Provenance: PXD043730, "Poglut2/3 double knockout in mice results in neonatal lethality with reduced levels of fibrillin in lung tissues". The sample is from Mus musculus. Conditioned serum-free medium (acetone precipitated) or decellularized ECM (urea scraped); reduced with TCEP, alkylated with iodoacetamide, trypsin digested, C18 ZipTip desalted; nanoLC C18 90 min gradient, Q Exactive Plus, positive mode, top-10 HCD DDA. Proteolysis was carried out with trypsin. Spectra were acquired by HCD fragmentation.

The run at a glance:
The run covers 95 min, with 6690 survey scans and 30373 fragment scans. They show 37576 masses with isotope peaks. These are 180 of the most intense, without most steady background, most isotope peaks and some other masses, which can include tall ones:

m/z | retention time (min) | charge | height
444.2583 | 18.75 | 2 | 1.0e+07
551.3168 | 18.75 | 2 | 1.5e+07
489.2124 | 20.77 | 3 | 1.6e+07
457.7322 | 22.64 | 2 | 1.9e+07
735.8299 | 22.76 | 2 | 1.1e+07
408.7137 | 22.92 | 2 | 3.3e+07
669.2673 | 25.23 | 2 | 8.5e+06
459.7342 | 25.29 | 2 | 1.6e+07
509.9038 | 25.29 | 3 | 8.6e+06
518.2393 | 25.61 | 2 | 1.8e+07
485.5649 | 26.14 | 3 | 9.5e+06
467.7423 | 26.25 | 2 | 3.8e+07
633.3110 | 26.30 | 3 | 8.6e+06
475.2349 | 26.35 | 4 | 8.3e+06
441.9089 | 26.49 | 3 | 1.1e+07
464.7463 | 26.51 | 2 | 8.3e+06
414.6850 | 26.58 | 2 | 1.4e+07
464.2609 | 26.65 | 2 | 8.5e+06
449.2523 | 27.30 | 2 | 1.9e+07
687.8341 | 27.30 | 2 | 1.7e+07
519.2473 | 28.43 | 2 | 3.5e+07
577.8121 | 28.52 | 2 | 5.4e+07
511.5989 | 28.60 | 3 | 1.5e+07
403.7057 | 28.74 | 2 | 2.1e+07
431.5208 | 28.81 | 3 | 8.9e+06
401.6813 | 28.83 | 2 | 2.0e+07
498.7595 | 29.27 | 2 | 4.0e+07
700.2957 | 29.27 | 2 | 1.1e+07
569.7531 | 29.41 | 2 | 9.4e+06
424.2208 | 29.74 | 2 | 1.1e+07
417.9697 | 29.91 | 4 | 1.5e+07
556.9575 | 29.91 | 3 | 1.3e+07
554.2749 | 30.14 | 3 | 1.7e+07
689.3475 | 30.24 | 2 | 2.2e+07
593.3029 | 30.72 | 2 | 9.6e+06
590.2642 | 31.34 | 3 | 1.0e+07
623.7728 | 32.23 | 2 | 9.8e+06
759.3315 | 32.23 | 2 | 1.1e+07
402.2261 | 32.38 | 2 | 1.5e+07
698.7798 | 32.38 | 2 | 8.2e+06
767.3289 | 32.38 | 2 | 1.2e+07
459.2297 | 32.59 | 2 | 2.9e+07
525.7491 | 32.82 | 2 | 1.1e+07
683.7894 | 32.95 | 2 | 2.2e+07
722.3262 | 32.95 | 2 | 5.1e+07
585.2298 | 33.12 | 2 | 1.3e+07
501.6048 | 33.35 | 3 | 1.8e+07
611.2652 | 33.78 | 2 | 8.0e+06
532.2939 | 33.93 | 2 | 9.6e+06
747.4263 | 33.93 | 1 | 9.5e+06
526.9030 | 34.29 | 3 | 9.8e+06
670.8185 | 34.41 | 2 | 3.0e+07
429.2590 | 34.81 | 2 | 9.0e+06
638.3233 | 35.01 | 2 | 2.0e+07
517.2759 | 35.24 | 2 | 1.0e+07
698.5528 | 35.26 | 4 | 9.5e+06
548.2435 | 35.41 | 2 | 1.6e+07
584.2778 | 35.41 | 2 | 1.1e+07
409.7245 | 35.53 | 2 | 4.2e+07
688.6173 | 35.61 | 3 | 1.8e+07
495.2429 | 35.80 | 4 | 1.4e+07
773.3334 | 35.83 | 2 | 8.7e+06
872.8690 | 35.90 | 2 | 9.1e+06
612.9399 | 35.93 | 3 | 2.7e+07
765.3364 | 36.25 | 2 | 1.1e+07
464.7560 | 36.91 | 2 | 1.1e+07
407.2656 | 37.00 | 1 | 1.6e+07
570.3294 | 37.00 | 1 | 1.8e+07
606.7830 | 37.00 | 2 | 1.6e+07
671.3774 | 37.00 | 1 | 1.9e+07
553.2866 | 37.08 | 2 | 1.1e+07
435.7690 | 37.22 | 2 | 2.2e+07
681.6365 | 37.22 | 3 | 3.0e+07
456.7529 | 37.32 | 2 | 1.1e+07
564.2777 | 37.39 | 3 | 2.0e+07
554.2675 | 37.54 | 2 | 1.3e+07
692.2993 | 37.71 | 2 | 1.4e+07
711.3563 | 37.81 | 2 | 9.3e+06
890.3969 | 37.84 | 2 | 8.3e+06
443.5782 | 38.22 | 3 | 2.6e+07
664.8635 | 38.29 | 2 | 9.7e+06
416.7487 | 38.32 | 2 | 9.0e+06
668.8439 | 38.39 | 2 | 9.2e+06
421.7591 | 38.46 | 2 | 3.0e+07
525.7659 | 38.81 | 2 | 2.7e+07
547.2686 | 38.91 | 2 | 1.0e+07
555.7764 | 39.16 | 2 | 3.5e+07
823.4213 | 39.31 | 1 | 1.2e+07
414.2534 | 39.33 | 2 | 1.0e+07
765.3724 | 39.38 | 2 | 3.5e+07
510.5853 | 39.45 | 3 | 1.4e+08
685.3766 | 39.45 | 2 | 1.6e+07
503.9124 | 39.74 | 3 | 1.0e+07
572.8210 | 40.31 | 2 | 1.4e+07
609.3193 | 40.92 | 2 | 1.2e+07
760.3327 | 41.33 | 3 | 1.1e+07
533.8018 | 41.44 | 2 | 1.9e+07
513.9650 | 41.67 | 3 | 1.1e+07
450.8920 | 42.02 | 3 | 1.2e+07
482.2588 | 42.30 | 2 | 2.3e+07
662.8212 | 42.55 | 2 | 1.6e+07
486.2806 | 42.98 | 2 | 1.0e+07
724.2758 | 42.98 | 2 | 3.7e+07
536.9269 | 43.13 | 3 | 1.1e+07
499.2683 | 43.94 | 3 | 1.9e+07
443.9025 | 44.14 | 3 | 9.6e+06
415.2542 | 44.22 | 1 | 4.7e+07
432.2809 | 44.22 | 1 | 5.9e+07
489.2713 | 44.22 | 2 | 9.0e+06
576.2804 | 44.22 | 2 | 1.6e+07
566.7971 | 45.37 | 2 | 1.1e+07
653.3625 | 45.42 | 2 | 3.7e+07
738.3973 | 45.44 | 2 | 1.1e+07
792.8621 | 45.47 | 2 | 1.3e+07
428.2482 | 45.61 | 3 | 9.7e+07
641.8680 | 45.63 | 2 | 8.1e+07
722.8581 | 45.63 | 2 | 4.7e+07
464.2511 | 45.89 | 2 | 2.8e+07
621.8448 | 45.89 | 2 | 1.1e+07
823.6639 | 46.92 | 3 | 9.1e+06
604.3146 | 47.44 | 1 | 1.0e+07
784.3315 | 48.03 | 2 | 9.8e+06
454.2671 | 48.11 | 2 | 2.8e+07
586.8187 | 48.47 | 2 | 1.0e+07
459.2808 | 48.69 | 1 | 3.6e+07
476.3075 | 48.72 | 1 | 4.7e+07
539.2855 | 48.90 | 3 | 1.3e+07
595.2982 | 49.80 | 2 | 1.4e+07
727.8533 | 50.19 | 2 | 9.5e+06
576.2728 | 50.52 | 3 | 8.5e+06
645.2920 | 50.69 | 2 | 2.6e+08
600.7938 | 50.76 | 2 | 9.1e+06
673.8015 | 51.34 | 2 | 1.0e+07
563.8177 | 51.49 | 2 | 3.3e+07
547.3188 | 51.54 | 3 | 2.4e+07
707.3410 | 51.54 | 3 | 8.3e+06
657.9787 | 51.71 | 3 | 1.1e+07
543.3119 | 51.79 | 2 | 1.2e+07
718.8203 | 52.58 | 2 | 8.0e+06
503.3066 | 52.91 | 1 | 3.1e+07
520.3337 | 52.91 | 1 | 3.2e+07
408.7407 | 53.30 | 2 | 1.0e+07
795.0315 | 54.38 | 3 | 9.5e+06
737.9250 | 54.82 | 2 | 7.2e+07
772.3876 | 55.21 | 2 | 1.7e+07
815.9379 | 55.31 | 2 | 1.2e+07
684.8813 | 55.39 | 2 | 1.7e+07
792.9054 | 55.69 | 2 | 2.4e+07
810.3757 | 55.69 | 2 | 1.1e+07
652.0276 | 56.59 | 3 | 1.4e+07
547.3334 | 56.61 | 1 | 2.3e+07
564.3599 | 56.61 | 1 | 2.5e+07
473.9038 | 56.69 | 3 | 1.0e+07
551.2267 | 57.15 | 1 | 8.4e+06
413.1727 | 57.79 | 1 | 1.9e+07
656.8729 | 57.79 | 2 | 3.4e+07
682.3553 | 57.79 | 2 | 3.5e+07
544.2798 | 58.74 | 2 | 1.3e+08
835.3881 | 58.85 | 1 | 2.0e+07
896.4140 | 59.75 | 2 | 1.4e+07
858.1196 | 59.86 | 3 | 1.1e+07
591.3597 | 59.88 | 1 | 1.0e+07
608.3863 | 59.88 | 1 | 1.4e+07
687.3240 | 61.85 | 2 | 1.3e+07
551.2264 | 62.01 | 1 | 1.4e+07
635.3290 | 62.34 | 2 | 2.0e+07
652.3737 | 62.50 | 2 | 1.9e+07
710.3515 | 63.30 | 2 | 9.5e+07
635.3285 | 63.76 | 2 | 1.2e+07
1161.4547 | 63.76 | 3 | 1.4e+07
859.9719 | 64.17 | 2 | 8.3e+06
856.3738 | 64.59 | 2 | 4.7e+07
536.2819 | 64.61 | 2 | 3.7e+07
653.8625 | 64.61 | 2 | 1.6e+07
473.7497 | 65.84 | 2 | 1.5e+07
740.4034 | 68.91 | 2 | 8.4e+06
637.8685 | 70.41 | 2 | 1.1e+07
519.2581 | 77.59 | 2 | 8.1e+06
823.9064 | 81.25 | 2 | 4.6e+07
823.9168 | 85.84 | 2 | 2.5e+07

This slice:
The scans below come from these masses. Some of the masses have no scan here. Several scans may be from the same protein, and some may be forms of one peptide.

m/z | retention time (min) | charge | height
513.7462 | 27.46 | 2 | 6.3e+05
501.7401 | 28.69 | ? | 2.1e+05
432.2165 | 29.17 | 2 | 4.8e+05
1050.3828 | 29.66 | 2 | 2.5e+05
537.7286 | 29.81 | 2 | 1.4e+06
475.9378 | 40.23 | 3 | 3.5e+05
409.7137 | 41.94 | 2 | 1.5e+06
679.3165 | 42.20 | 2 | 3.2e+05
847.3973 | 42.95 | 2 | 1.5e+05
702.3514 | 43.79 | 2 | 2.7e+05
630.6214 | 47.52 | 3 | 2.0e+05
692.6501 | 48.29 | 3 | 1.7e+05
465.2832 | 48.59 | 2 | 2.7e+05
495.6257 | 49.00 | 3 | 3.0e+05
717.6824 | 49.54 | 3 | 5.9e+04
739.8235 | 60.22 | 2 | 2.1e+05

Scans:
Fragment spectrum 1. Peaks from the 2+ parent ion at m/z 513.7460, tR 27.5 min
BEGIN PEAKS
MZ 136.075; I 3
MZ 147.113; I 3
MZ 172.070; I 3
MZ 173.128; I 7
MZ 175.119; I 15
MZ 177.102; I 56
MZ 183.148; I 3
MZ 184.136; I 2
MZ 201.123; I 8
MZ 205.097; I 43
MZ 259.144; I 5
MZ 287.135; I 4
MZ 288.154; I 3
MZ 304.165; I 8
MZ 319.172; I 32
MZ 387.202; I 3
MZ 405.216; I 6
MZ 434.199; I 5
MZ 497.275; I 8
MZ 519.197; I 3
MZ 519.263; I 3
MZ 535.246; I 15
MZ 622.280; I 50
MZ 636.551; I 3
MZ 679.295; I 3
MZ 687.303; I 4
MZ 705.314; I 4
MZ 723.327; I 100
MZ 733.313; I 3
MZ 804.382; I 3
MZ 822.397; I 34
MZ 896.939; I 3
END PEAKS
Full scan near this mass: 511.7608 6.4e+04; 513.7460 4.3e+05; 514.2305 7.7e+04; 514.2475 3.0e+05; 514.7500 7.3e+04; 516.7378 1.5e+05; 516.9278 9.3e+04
Peak annotations:
| m/z | ion |
|---|---|
| 175.119 | y1+ +R |
| 319.172 | y3+ +GS |
| 434.199 | y4+ +D |
| 535.246 | y5+ +T |
| 622.280 | y6+ +S |
| 723.327 | y7+ +T |
| 822.397 | y8+ +V |
| 205.097 | b2+ +GF |
| 304.165 | b3+ +V |
| 405.216 | b4+ +T |
| 705.314 | y7-H2O+ |
| 804.382 | y8-H2O+ |
| 387.202 | b4-H2O+ |
| 177.102 | a2+ |
| 173.128 | internal VT-CO |
| 201.123 | internal VT |
| 288.154 | internal VTS |
Likeliest peptide: GFVTSTDGSR, firm
Source protein: Fibrillin-2 (Fbn2, Q61555)

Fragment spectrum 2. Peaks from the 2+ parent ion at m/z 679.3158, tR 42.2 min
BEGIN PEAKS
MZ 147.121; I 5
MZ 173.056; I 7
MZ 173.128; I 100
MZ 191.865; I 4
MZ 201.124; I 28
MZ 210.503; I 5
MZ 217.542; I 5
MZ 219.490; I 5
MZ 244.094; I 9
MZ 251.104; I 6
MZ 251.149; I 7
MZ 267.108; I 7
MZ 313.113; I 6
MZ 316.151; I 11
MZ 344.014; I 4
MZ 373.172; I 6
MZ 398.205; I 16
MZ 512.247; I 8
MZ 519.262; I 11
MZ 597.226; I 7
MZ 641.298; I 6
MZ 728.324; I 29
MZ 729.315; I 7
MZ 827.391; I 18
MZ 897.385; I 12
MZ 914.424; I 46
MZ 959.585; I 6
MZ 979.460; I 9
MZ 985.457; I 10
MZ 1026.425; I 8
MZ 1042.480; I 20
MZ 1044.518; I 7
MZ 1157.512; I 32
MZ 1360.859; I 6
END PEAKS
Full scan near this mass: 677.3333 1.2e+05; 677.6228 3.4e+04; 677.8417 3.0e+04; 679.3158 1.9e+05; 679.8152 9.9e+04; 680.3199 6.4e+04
Peak annotations:
| m/z | ion |
|---|---|
| 398.205 | y3+ +HEI |
| 512.247 | y4+ +N |
| 641.298 | y5+ +E |
| 728.324 | y6+ +S |
| 827.391 | y7+ +V |
| 914.424 | y8+ +S |
| 985.457 | y9+ +A |
| 1042.480 | y10+ +G |
| 1157.512 | y11+ +D |
| 201.124 | b2+ +SL |
| 316.151 | b3+ +D |
| 373.172 | b4+ +G |
| 173.128 | a2+ |
| 173.056 | internal DG |
| 244.094 | internal EN |
| 267.108 | internal HE |
Likeliest peptide: SLDGASVSENHEI, firm
Source protein: Band 4.1-like protein 3 (Epb41l3, Q9WV92)

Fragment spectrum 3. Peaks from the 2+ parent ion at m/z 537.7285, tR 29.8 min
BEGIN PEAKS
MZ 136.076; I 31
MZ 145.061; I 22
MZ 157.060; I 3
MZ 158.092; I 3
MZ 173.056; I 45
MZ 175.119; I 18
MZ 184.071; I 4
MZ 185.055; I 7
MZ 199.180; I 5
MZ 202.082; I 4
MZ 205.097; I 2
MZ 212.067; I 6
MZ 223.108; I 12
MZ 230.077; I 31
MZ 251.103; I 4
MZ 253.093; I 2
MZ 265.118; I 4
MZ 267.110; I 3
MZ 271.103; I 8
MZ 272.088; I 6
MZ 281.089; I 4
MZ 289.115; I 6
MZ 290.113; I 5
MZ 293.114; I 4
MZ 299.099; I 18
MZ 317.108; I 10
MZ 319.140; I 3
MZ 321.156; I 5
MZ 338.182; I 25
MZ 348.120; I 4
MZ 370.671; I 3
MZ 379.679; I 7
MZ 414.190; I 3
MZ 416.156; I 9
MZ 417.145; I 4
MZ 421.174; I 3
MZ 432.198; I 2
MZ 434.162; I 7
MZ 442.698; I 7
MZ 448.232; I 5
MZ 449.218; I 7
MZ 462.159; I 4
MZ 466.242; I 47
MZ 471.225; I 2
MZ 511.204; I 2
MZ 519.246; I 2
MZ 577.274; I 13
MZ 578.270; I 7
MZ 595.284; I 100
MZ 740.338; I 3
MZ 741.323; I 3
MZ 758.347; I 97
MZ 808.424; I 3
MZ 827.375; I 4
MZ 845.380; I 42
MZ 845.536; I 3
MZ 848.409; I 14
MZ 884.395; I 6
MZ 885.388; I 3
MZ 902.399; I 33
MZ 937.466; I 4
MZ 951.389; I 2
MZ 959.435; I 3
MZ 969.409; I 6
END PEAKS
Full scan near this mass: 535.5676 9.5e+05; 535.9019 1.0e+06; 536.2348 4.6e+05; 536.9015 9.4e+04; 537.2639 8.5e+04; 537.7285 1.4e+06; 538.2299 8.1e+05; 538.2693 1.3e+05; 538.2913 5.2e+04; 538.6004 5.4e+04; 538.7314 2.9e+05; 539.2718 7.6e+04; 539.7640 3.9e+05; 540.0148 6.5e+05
Peak annotations:
| m/z | ion |
|---|---|
| 175.119 | y1+ +R |
| 338.182 | y2+ +Y |
| 466.242 | y3+ +Q |
| 595.284 | y4+ +E |
| 758.347 | y5+ +Y |
| 379.679 | y5++ |
| 845.380 | y6+ +S |
| 902.399 | y7+ +G |
| 173.056 | b2+ +DG |
| 230.077 | b3+ +G |
| 317.108 | b4+ +S |
| 158.092 | y1-NH3+ |
| 321.156 | y2-NH3+ |
| 448.232 | y3-H2O+ |
| 449.218 | y3-NH3+ |
| 577.274 | y4-H2O+ |
| 740.338 | y5-H2O+ |
| 741.323 | y5-NH3+ |
| 370.671 | y5-H2O++ |
| 827.375 | y6-H2O+ |
| 414.190 | y6-H2O++ |
| 884.395 | y7-H2O+ |
| 442.698 | y7-H2O++ |
| 212.067 | b3-H2O+ |
| 299.099 | b4-H2O+ |
| 462.159 | b5-H2O+ |
| 145.061 | a2+ |
| 202.082 | a3+ |
| 289.115 | a4+ |
| 223.108 | internal SY-CO |
| 251.103 | internal SY |
| 265.118 | internal YE-CO |
| 293.114 | internal YE |
| 421.174 | internal YEQ |
| 136.076 | immonium Y |
Likeliest peptide: DGGSYEQYR, firm
Source protein: Extracellular sulfatase Sulf-2 (Sulf2, Q8CFG0)

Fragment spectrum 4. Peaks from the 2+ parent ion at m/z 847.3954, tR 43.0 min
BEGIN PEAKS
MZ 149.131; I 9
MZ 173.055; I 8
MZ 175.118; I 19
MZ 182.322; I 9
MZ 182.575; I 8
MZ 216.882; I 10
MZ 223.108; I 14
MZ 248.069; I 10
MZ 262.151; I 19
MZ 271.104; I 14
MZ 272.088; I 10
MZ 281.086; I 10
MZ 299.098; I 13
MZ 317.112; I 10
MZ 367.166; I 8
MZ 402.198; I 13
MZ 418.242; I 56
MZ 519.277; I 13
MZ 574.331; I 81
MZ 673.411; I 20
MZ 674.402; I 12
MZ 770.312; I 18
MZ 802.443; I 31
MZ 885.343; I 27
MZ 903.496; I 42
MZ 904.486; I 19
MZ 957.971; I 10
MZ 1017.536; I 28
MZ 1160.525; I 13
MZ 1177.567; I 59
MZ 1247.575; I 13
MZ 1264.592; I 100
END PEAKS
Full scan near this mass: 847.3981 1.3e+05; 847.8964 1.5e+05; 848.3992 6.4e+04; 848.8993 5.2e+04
Peak annotations:
| m/z | ion |
|---|---|
| 175.118 | y1+ +R |
| 262.151 | y2+ +S |
| 418.242 | y4+ +GV |
| 574.331 | y6+ +GV |
| 673.411 | y7+ +V |
| 802.443 | y8+ +E |
| 903.496 | y9+ +T |
| 1017.536 | y10+ +N |
| 1177.567 | y11+ +C[Carbamidomethyl] |
| 1264.592 | y12+ +S |
| 173.055 | b2+ +GD |
| 317.112 | b4+ +GS |
| 1160.525 | y11-NH3+ |
| 1247.575 | y12-NH3+ |
| 299.098 | b4-H2O+ |
| 248.069 | internal SC[Carbamidomethyl] |
Likeliest peptide: GDGSLSC[Carbamidomethyl]NTEVGVGVSR, firm
Source protein: Fibrillin-2 (Fbn2, Q61555)

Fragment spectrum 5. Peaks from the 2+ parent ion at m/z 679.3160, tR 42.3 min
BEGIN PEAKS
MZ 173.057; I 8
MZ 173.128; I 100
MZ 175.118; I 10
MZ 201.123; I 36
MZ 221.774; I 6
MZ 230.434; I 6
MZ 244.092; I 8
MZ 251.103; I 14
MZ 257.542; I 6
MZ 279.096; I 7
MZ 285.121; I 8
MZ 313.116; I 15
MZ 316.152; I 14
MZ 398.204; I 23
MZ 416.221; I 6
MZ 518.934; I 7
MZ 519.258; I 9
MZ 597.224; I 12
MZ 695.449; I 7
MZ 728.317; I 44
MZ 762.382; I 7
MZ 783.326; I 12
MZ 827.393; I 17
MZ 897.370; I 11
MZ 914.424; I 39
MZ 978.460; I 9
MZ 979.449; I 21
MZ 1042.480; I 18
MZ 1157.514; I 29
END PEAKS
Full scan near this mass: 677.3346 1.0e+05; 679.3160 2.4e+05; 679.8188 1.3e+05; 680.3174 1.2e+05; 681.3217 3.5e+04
Same precursor as scan 2 and at about the same time. Recurring here: scan 2's b2+, b3+, y3+, y6+, y7+, y8+, y10+ and y11+.
Peak annotations:
| m/z | ion |
|---|---|
| 398.204 | y3+ +HEI |
| 728.317 | y6+ +SEN |
| 827.393 | y7+ +V |
| 914.424 | y8+ +S |
| 1042.480 | y10+ +GA |
| 1157.514 | y11+ +D |
| 201.123 | b2+ +SL |
| 316.152 | b3+ +D |
| 173.128 | a2+ |
| 173.057 | internal DG |
| 244.092 | internal EN |
Likeliest peptide: SLDGASVSENHEI, firm
Source protein: Band 4.1-like protein 3 (Epb41l3, Q9WV92)

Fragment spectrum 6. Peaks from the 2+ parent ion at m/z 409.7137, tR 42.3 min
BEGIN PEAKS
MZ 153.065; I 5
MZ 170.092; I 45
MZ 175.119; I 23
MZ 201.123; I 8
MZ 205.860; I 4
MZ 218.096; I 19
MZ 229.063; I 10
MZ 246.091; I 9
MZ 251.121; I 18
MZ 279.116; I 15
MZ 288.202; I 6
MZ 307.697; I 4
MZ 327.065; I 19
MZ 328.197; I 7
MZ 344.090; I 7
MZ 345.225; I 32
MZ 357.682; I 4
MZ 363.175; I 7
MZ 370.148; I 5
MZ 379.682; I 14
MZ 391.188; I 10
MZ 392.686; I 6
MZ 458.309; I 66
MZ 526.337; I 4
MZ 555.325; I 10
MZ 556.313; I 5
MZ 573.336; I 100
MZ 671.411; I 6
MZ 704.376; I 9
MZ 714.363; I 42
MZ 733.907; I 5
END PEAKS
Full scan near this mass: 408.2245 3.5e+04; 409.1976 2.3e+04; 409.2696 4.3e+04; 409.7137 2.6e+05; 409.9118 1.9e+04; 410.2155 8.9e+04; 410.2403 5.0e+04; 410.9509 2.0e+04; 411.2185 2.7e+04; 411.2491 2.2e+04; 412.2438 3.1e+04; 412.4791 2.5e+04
Peak annotations:
| m/z | ion |
|---|---|
| 175.119 | y1+ +R |
| 288.202 | y2+ +L |
| 345.225 | y3+ +G |
| 458.309 | y4+ +L |
| 573.336 | y5+ +D |
| 704.376 | y6+ +M |
| 246.091 | b2+ +NM |
| 328.197 | y3-NH3+ |
| 555.325 | y5-H2O+ |
| 556.313 | y5-NH3+ |
| 229.063 | b2-NH3+ |
| 344.090 | b3-NH3+ |
| 218.096 | a2+ |
Likeliest peptide: NMDLGLR, firm
Source protein: Extracellular sulfatase Sulf-2 (Sulf2, Q8CFG0)

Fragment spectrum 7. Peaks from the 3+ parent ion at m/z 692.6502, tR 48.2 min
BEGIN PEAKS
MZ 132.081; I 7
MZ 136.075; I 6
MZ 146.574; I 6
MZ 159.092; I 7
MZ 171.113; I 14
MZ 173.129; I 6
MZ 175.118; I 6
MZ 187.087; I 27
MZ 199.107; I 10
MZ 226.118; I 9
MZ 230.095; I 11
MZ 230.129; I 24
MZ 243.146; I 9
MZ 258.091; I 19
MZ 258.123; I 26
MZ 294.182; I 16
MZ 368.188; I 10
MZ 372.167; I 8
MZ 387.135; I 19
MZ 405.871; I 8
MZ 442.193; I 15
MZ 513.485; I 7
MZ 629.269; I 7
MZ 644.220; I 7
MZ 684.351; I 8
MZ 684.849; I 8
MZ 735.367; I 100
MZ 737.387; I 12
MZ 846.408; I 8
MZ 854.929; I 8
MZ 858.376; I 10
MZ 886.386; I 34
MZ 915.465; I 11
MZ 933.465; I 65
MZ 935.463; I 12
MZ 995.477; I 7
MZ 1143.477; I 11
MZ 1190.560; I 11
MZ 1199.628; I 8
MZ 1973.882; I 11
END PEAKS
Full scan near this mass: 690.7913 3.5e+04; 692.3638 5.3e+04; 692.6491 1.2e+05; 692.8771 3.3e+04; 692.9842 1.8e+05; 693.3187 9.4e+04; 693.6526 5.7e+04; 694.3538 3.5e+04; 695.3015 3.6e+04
Peak annotations:
| m/z | ion |
|---|---|
| 294.182 | y2+ +FK |
| 735.367 | y7+ |
| 368.188 | y7++ |
| 933.465 | y9+ +PT |
| 1190.560 | y11+ +PC[Carbamidomethyl] |
| 258.123 | b2+ +AW |
| 372.167 | b3+ +N |
| 886.386 | b7+ |
| 1143.477 | b9+ +PC[Carbamidomethyl] |
| 915.465 | y9-H2O+ |
| 230.129 | a2+ |
| 171.113 | internal PT-CO |
| 199.107 | internal PT |
| 230.095 | internal PC[Carbamidomethyl]-CO |
| 243.146 | internal NK |
| 258.091 | internal PC[Carbamidomethyl] |
| 387.135 | internal PC[Carbamidomethyl]E |
| 442.193 | internal PGTAD |
| 644.220 | internal PC[Carbamidomethyl]EPC[Carbamidomethyl] |
| 159.092 | immonium W |
Likeliest peptide: AWNKPC[Carbamidomethyl]EPC[Carbamidomethyl]PTPGTADFK, good
Source protein: Fibrillin-2 (Fbn2, Q61555)

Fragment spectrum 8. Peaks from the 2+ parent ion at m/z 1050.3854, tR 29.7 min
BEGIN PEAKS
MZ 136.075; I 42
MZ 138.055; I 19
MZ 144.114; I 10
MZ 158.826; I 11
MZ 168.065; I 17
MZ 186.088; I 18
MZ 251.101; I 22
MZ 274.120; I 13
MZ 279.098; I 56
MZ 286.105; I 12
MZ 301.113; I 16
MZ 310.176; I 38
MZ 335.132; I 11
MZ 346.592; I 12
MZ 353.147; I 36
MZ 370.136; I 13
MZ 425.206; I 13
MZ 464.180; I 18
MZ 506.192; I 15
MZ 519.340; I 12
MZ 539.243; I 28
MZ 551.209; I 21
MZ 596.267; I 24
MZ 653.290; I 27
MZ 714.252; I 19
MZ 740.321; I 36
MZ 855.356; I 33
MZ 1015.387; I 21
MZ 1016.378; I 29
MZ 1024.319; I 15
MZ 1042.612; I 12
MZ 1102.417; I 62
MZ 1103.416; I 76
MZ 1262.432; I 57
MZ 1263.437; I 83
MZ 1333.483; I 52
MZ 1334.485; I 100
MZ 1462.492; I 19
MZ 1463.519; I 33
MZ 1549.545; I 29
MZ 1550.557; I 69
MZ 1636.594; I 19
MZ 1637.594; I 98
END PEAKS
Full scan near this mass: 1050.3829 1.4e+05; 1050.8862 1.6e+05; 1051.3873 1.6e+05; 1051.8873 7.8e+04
Peak annotations:
| m/z | ion |
|---|---|
| 310.176 | y2+ +YK |
| 425.206 | y3+ +D |
| 539.243 | y5+ +GG |
| 596.267 | y6+ +G |
| 653.290 | y7+ +G |
| 740.321 | y8+ +S |
| 855.356 | y9+ +D |
| 1015.387 | y10+ +C[Carbamidomethyl] |
| 1102.417 | y11+ +S |
| 1262.432 | y12+ +C[Carbamidomethyl] |
| 1333.483 | y13+ +A |
| 1462.492 | y14+ +E |
| 1549.545 | y15+ +S |
| 1636.594 | y16+ +S |
| 279.098 | b2+ +YD |
| 464.180 | b4+ +GQ |
| 551.209 | b5+ +S |
| 251.101 | a2+ |
| 186.088 | internal GQ |
| 301.113 | internal DGQ |
| 136.075 | immonium Y |
| 1103.416 | y11+ isotope |
| 1263.437 | y12+ isotope |
Likeliest peptide: YDGQSSEAC[Carbamidomethyl]SC[Carbamidomethyl]DSGGGGDYK, firm
Source protein: Extracellular sulfatase Sulf-2 (Sulf2, Q8CFG0)

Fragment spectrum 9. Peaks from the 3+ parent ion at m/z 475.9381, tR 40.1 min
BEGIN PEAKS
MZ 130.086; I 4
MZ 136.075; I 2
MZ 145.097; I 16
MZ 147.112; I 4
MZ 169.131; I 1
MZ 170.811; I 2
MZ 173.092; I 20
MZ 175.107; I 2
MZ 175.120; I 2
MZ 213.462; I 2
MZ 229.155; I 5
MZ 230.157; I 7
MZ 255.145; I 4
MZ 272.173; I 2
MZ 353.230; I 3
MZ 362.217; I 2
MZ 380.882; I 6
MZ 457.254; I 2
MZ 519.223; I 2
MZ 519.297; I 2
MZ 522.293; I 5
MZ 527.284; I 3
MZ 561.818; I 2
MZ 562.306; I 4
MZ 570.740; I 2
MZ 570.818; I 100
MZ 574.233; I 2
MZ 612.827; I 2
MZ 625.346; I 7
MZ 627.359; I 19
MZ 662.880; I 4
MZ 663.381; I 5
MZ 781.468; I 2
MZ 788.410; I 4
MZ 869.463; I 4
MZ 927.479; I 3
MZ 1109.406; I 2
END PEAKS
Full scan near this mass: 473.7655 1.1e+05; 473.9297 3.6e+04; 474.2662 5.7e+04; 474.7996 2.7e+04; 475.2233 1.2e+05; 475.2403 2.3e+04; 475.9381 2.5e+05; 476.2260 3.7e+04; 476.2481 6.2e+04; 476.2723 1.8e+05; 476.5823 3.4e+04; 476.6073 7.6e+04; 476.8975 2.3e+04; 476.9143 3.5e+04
Peak annotations:
| m/z | ion |
|---|---|
| 175.120 | y1+ +R |
| 272.173 | y2+ +P |
| 457.254 | y4+ +AN |
| 625.346 | y6+ +PA |
| 788.410 | y7+ +Y |
| 522.293 | y9++ +VR |
| 570.818 | y10++ +P |
| 380.882 | y10+++ |
| 627.359 | y11++ +I |
| 662.880 | y12++ +A |
| 173.092 | b2+ +TA |
| 255.145 | y2-NH3+ |
| 927.479 | y8-NH3+ |
| 562.306 | y10-NH3++ |
| 145.097 | a2+ |
| 353.230 | internal PVR |
| 136.075 | immonium Y |
| 663.381 | y12++ isotope |
Likeliest peptide: TAIPVRYPAANPR, firm
Source protein: Arylsulfatase I (Arsi, Q32KI9)

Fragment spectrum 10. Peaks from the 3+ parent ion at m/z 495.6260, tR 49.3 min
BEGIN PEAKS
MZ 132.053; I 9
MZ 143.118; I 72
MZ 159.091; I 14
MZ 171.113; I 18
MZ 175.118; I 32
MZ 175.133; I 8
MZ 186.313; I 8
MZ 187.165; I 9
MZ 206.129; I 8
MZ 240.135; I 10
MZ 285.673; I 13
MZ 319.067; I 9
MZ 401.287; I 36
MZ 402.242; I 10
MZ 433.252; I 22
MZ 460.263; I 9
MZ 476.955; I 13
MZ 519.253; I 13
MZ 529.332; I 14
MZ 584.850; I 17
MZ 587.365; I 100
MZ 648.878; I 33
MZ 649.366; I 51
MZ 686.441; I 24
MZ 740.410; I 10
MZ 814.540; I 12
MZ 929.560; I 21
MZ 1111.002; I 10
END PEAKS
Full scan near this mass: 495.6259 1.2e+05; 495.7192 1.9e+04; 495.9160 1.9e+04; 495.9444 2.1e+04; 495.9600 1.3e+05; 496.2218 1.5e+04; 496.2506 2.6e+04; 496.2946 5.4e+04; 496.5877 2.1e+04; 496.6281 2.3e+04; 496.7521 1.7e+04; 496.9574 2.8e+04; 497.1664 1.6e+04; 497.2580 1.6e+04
Peak annotations:
| m/z | ion |
|---|---|
| 175.118 | y1+ +R |
| 401.287 | y3+ +LL |
| 587.365 | y4+ +W |
| 686.441 | y5+ +V |
| 814.540 | y6+ +K |
| 929.560 | y7+ +D |
| 529.332 | y8++ +K |
| 171.113 | b2+ +GL |
| 285.673 | y4-NH3++ |
| 584.850 | y9-H2O++ |
| 648.878 | y10-H2O++ |
| 649.366 | y10-NH3++ |
| 143.118 | a2+ |
| 159.091 | immonium W |
Likeliest peptide: GLQEKDKVWLLR, firm
Source protein: Extracellular sulfatase Sulf-2 (Sulf2, Q8CFG0)

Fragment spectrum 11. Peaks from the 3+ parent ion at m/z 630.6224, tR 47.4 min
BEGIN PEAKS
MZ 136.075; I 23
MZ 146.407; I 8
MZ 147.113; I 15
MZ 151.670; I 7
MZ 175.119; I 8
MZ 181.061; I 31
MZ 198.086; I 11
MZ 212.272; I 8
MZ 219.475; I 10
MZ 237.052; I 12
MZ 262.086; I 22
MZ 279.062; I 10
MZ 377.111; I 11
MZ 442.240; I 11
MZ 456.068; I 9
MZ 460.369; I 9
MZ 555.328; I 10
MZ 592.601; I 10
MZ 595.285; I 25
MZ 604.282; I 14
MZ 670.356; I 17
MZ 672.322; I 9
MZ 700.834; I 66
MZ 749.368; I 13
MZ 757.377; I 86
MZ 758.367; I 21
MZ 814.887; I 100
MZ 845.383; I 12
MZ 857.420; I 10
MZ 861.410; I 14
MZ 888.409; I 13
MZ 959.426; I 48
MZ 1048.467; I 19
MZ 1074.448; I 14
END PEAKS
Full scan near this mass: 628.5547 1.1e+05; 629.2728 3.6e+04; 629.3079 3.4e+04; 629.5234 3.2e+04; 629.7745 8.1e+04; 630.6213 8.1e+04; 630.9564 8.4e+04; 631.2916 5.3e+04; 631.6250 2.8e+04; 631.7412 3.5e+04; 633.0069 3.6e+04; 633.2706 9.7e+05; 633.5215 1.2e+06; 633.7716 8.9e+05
Against scan 3, the neutral mass is about 815.40 Da heavier. Recurring here: scan 3's y1+, y4+ and y6+.
Peak annotations:
| m/z | ion |
|---|---|
| 175.119 | y1+ +R |
| 595.285 | y4+ +EQY |
| 845.383 | y6+ +SY |
| 959.426 | y8+ +GG |
| 1074.448 | y9+ +D |
| 672.322 | y11++ +LR |
| 700.834 | y12++ +G |
| 757.377 | y13++ +L |
| 814.887 | y14++ +D |
| 888.409 | y15++ +M[Oxidation] |
| 262.086 | b2+ +NM[Oxidation] |
| 377.111 | b3+ +D |
| 198.086 | b2-CH4SO+ |
| 442.240 | internal GLRD |
| 136.075 | immonium Y |
Likeliest peptide: NM[Oxidation]DLGLRDGGSYEQYR, firm
Source protein: Extracellular sulfatase Sulf-2 (Sulf2, Q8CFG0)

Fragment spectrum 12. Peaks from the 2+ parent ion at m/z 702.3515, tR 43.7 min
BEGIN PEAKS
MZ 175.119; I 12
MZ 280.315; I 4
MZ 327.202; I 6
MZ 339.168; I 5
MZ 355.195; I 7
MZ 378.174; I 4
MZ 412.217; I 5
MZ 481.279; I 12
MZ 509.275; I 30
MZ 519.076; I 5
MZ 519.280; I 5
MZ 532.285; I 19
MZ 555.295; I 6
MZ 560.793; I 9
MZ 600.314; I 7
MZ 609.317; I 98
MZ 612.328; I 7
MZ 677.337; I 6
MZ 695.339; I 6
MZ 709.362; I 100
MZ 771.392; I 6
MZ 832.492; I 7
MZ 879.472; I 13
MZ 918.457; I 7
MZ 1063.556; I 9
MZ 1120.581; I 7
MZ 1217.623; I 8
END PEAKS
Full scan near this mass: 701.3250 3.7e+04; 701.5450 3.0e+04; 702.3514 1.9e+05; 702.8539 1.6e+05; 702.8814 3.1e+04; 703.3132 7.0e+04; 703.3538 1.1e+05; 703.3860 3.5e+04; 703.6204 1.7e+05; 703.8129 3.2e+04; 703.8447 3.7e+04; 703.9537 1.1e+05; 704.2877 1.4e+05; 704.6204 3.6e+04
Peak annotations:
| m/z | ion |
|---|---|
| 175.119 | y1+ +R |
| 555.295 | y5+ |
| 709.362 | y7+ +PG |
| 879.472 | y9+ +GL |
| 1063.556 | y11+ +PS |
| 532.285 | y11++ |
| 1120.581 | y12+ +G |
| 560.793 | y12++ |
| 1217.623 | y13+ +P |
| 609.317 | y13++ |
| 695.339 | b8+ |
| 600.314 | y13-H2O++ |
| 677.337 | b8-H2O+ |
| 339.168 | internal PGPS |
| 509.275 | internal PGPSGL |
Likeliest peptide: GEPGPSGLPGPPGER, firm
Source protein: Collagen alpha-1(I) chain (Col1a1, P11087)

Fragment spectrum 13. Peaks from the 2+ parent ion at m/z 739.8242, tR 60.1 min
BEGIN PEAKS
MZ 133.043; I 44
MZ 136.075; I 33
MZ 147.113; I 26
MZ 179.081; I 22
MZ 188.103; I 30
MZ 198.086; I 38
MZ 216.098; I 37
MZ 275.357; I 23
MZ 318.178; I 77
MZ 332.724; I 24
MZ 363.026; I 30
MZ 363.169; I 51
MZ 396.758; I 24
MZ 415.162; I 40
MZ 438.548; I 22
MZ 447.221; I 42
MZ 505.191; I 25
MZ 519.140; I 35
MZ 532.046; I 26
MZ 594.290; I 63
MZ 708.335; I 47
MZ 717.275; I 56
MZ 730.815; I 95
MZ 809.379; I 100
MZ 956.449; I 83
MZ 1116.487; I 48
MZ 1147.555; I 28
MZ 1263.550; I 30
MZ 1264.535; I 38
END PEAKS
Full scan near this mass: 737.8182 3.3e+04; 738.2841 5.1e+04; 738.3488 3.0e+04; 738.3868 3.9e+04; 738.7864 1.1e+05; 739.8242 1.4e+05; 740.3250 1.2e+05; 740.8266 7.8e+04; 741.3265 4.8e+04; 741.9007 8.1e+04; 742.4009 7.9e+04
Peak annotations:
| m/z | ion |
|---|---|
| 147.113 | y1+ +K |
| 318.178 | y3+ +NG |
| 447.221 | y4+ +E |
| 594.290 | y5+ +F |
| 708.335 | y6+ +N |
| 809.379 | y7+ +T |
| 956.449 | y8+ +F |
| 1116.487 | y9+ +C[Carbamidomethyl] |
| 1263.550 | y10+ +F |
| 216.098 | b2+ +QS |
| 363.169 | b3+ +F |
| 198.086 | b2-H2O+ |
| 505.191 | b4-H2O+ |
| 188.103 | a2+ |
| 730.815 | parent-H2O++ |
| 133.043 | immonium C(cam) |
Likeliest peptide: QSFC[Carbamidomethyl]FTNFENGK, firm
Source protein: Fibrillin-2 (Fbn2, Q61555)

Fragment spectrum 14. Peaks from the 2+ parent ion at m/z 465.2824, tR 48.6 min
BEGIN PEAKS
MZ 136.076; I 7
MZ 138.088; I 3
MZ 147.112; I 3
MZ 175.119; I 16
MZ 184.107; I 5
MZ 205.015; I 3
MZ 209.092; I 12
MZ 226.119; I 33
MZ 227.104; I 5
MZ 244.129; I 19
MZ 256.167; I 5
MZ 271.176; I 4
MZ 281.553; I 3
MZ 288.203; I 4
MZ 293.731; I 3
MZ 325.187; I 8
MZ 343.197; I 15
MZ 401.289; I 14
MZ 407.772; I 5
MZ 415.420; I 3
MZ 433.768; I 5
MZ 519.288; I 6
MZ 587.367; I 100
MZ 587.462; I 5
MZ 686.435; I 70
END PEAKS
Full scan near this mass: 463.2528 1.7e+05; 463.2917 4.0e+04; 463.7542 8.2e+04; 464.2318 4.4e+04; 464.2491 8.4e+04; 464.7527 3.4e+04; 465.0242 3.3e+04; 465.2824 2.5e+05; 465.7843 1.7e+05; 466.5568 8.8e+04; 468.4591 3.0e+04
Relative to scan 10, the neutral mass is about 555.31 Da lighter. Shared peaks include that scan's y1+, y3+, y4+ and y5+.
Peak annotations:
| m/z | ion |
|---|---|
| 175.119 | y1+ +R |
| 288.203 | y2+ +L |
| 401.289 | y3+ +L |
| 587.367 | y4+ +W |
| 686.435 | y5+ +V |
| 407.772 | y6++ +K |
| 244.129 | b2+ +DK |
| 343.197 | b3+ +V |
| 271.176 | y2-NH3+ |
| 226.119 | b2-H2O+ |
| 227.104 | b2-NH3+ |
| 325.187 | b3-H2O+ |
Likeliest peptide: DKVWLLR, firm
Source protein: Extracellular sulfatase Sulf-2 (Sulf2, Q8CFG0)

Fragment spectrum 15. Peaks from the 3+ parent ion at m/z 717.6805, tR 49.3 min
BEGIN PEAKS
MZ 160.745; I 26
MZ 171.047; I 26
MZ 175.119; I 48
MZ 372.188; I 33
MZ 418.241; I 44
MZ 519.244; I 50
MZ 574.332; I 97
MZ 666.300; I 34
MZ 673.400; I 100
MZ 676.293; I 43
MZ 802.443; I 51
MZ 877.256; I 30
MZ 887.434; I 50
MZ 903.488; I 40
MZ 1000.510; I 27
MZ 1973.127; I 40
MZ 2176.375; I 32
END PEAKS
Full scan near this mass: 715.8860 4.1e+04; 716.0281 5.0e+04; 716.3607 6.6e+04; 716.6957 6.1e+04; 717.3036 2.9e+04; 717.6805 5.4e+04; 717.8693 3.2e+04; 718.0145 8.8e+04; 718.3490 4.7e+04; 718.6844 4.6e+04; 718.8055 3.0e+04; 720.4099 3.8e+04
Relative to scan 4, this peptide measures about 457.24 Da heavier. Shared peaks include that scan's y1+, y4+, y6+, y7+, y8+ and y9+.
Peak annotations:
| m/z | ion |
|---|---|
| 175.119 | y1+ +R |
| 418.241 | y4+ +GVS |
| 574.332 | y6+ +GV |
| 673.400 | y7+ +V |
| 802.443 | y8+ +E |
| 903.488 | y9+ +T |
| 887.434 | b9+ |
| 1000.510 | y10-NH3+ |
| 666.300 | b13-H2O++ |
Likeliest peptide: FGPRGDGSLSC[Carbamidomethyl]NTEVGVGVSR, good
Source protein: Fibrillin-2 (Fbn2, Q61555)

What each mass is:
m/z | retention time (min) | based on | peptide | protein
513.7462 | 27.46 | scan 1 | GFVTSTDGSR | Fbn2
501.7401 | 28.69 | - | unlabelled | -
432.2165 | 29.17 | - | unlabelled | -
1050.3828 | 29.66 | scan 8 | YDGQSSEAC[Carbamidomethyl]SC[Carbamidomethyl]DSGGGGDYK | Sulf2
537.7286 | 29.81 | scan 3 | DGGSYEQYR | Sulf2
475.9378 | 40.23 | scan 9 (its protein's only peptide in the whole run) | TAIPVRYPAANPR | Arsi (rests on one peptide)
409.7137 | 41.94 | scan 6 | NMDLGLR | Sulf2
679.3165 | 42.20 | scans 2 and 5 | SLDGASVSENHEI | Epb41l3
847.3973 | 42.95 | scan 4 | GDGSLSC[Carbamidomethyl]NTEVGVGVSR | Fbn2
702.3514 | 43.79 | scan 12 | GEPGPSGLPGPPGER | Col1a1
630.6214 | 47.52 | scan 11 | NM[Oxidation]DLGLRDGGSYEQYR | Sulf2
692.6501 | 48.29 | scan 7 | AWNKPC[Carbamidomethyl]EPC[Carbamidomethyl]PTPGTADFK | Fbn2
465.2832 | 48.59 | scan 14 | DKVWLLR | Sulf2
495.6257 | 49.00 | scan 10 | GLQEKDKVWLLR | Sulf2
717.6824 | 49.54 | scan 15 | FGPRGDGSLSC[Carbamidomethyl]NTEVGVGVSR | Fbn2
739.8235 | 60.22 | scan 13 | QSFC[Carbamidomethyl]FTNFENGK | Fbn2

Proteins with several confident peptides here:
- Scans 1, 4, 7, 13 and 15: 5 peptides of Fibrillin-2 (Fbn2, Q61555). These scans cover residues 348-357, 1576-1596, 1764-1781 and 2094-2105 of its 2907 residues.
- Scans 3, 6, 8, 10, 11 and 14: 6 peptides of Extracellular sulfatase Sulf-2 (Sulf2, Q8CFG0). These scans cover residues 499-518, 693-704 and 833-848 of its 875 residues.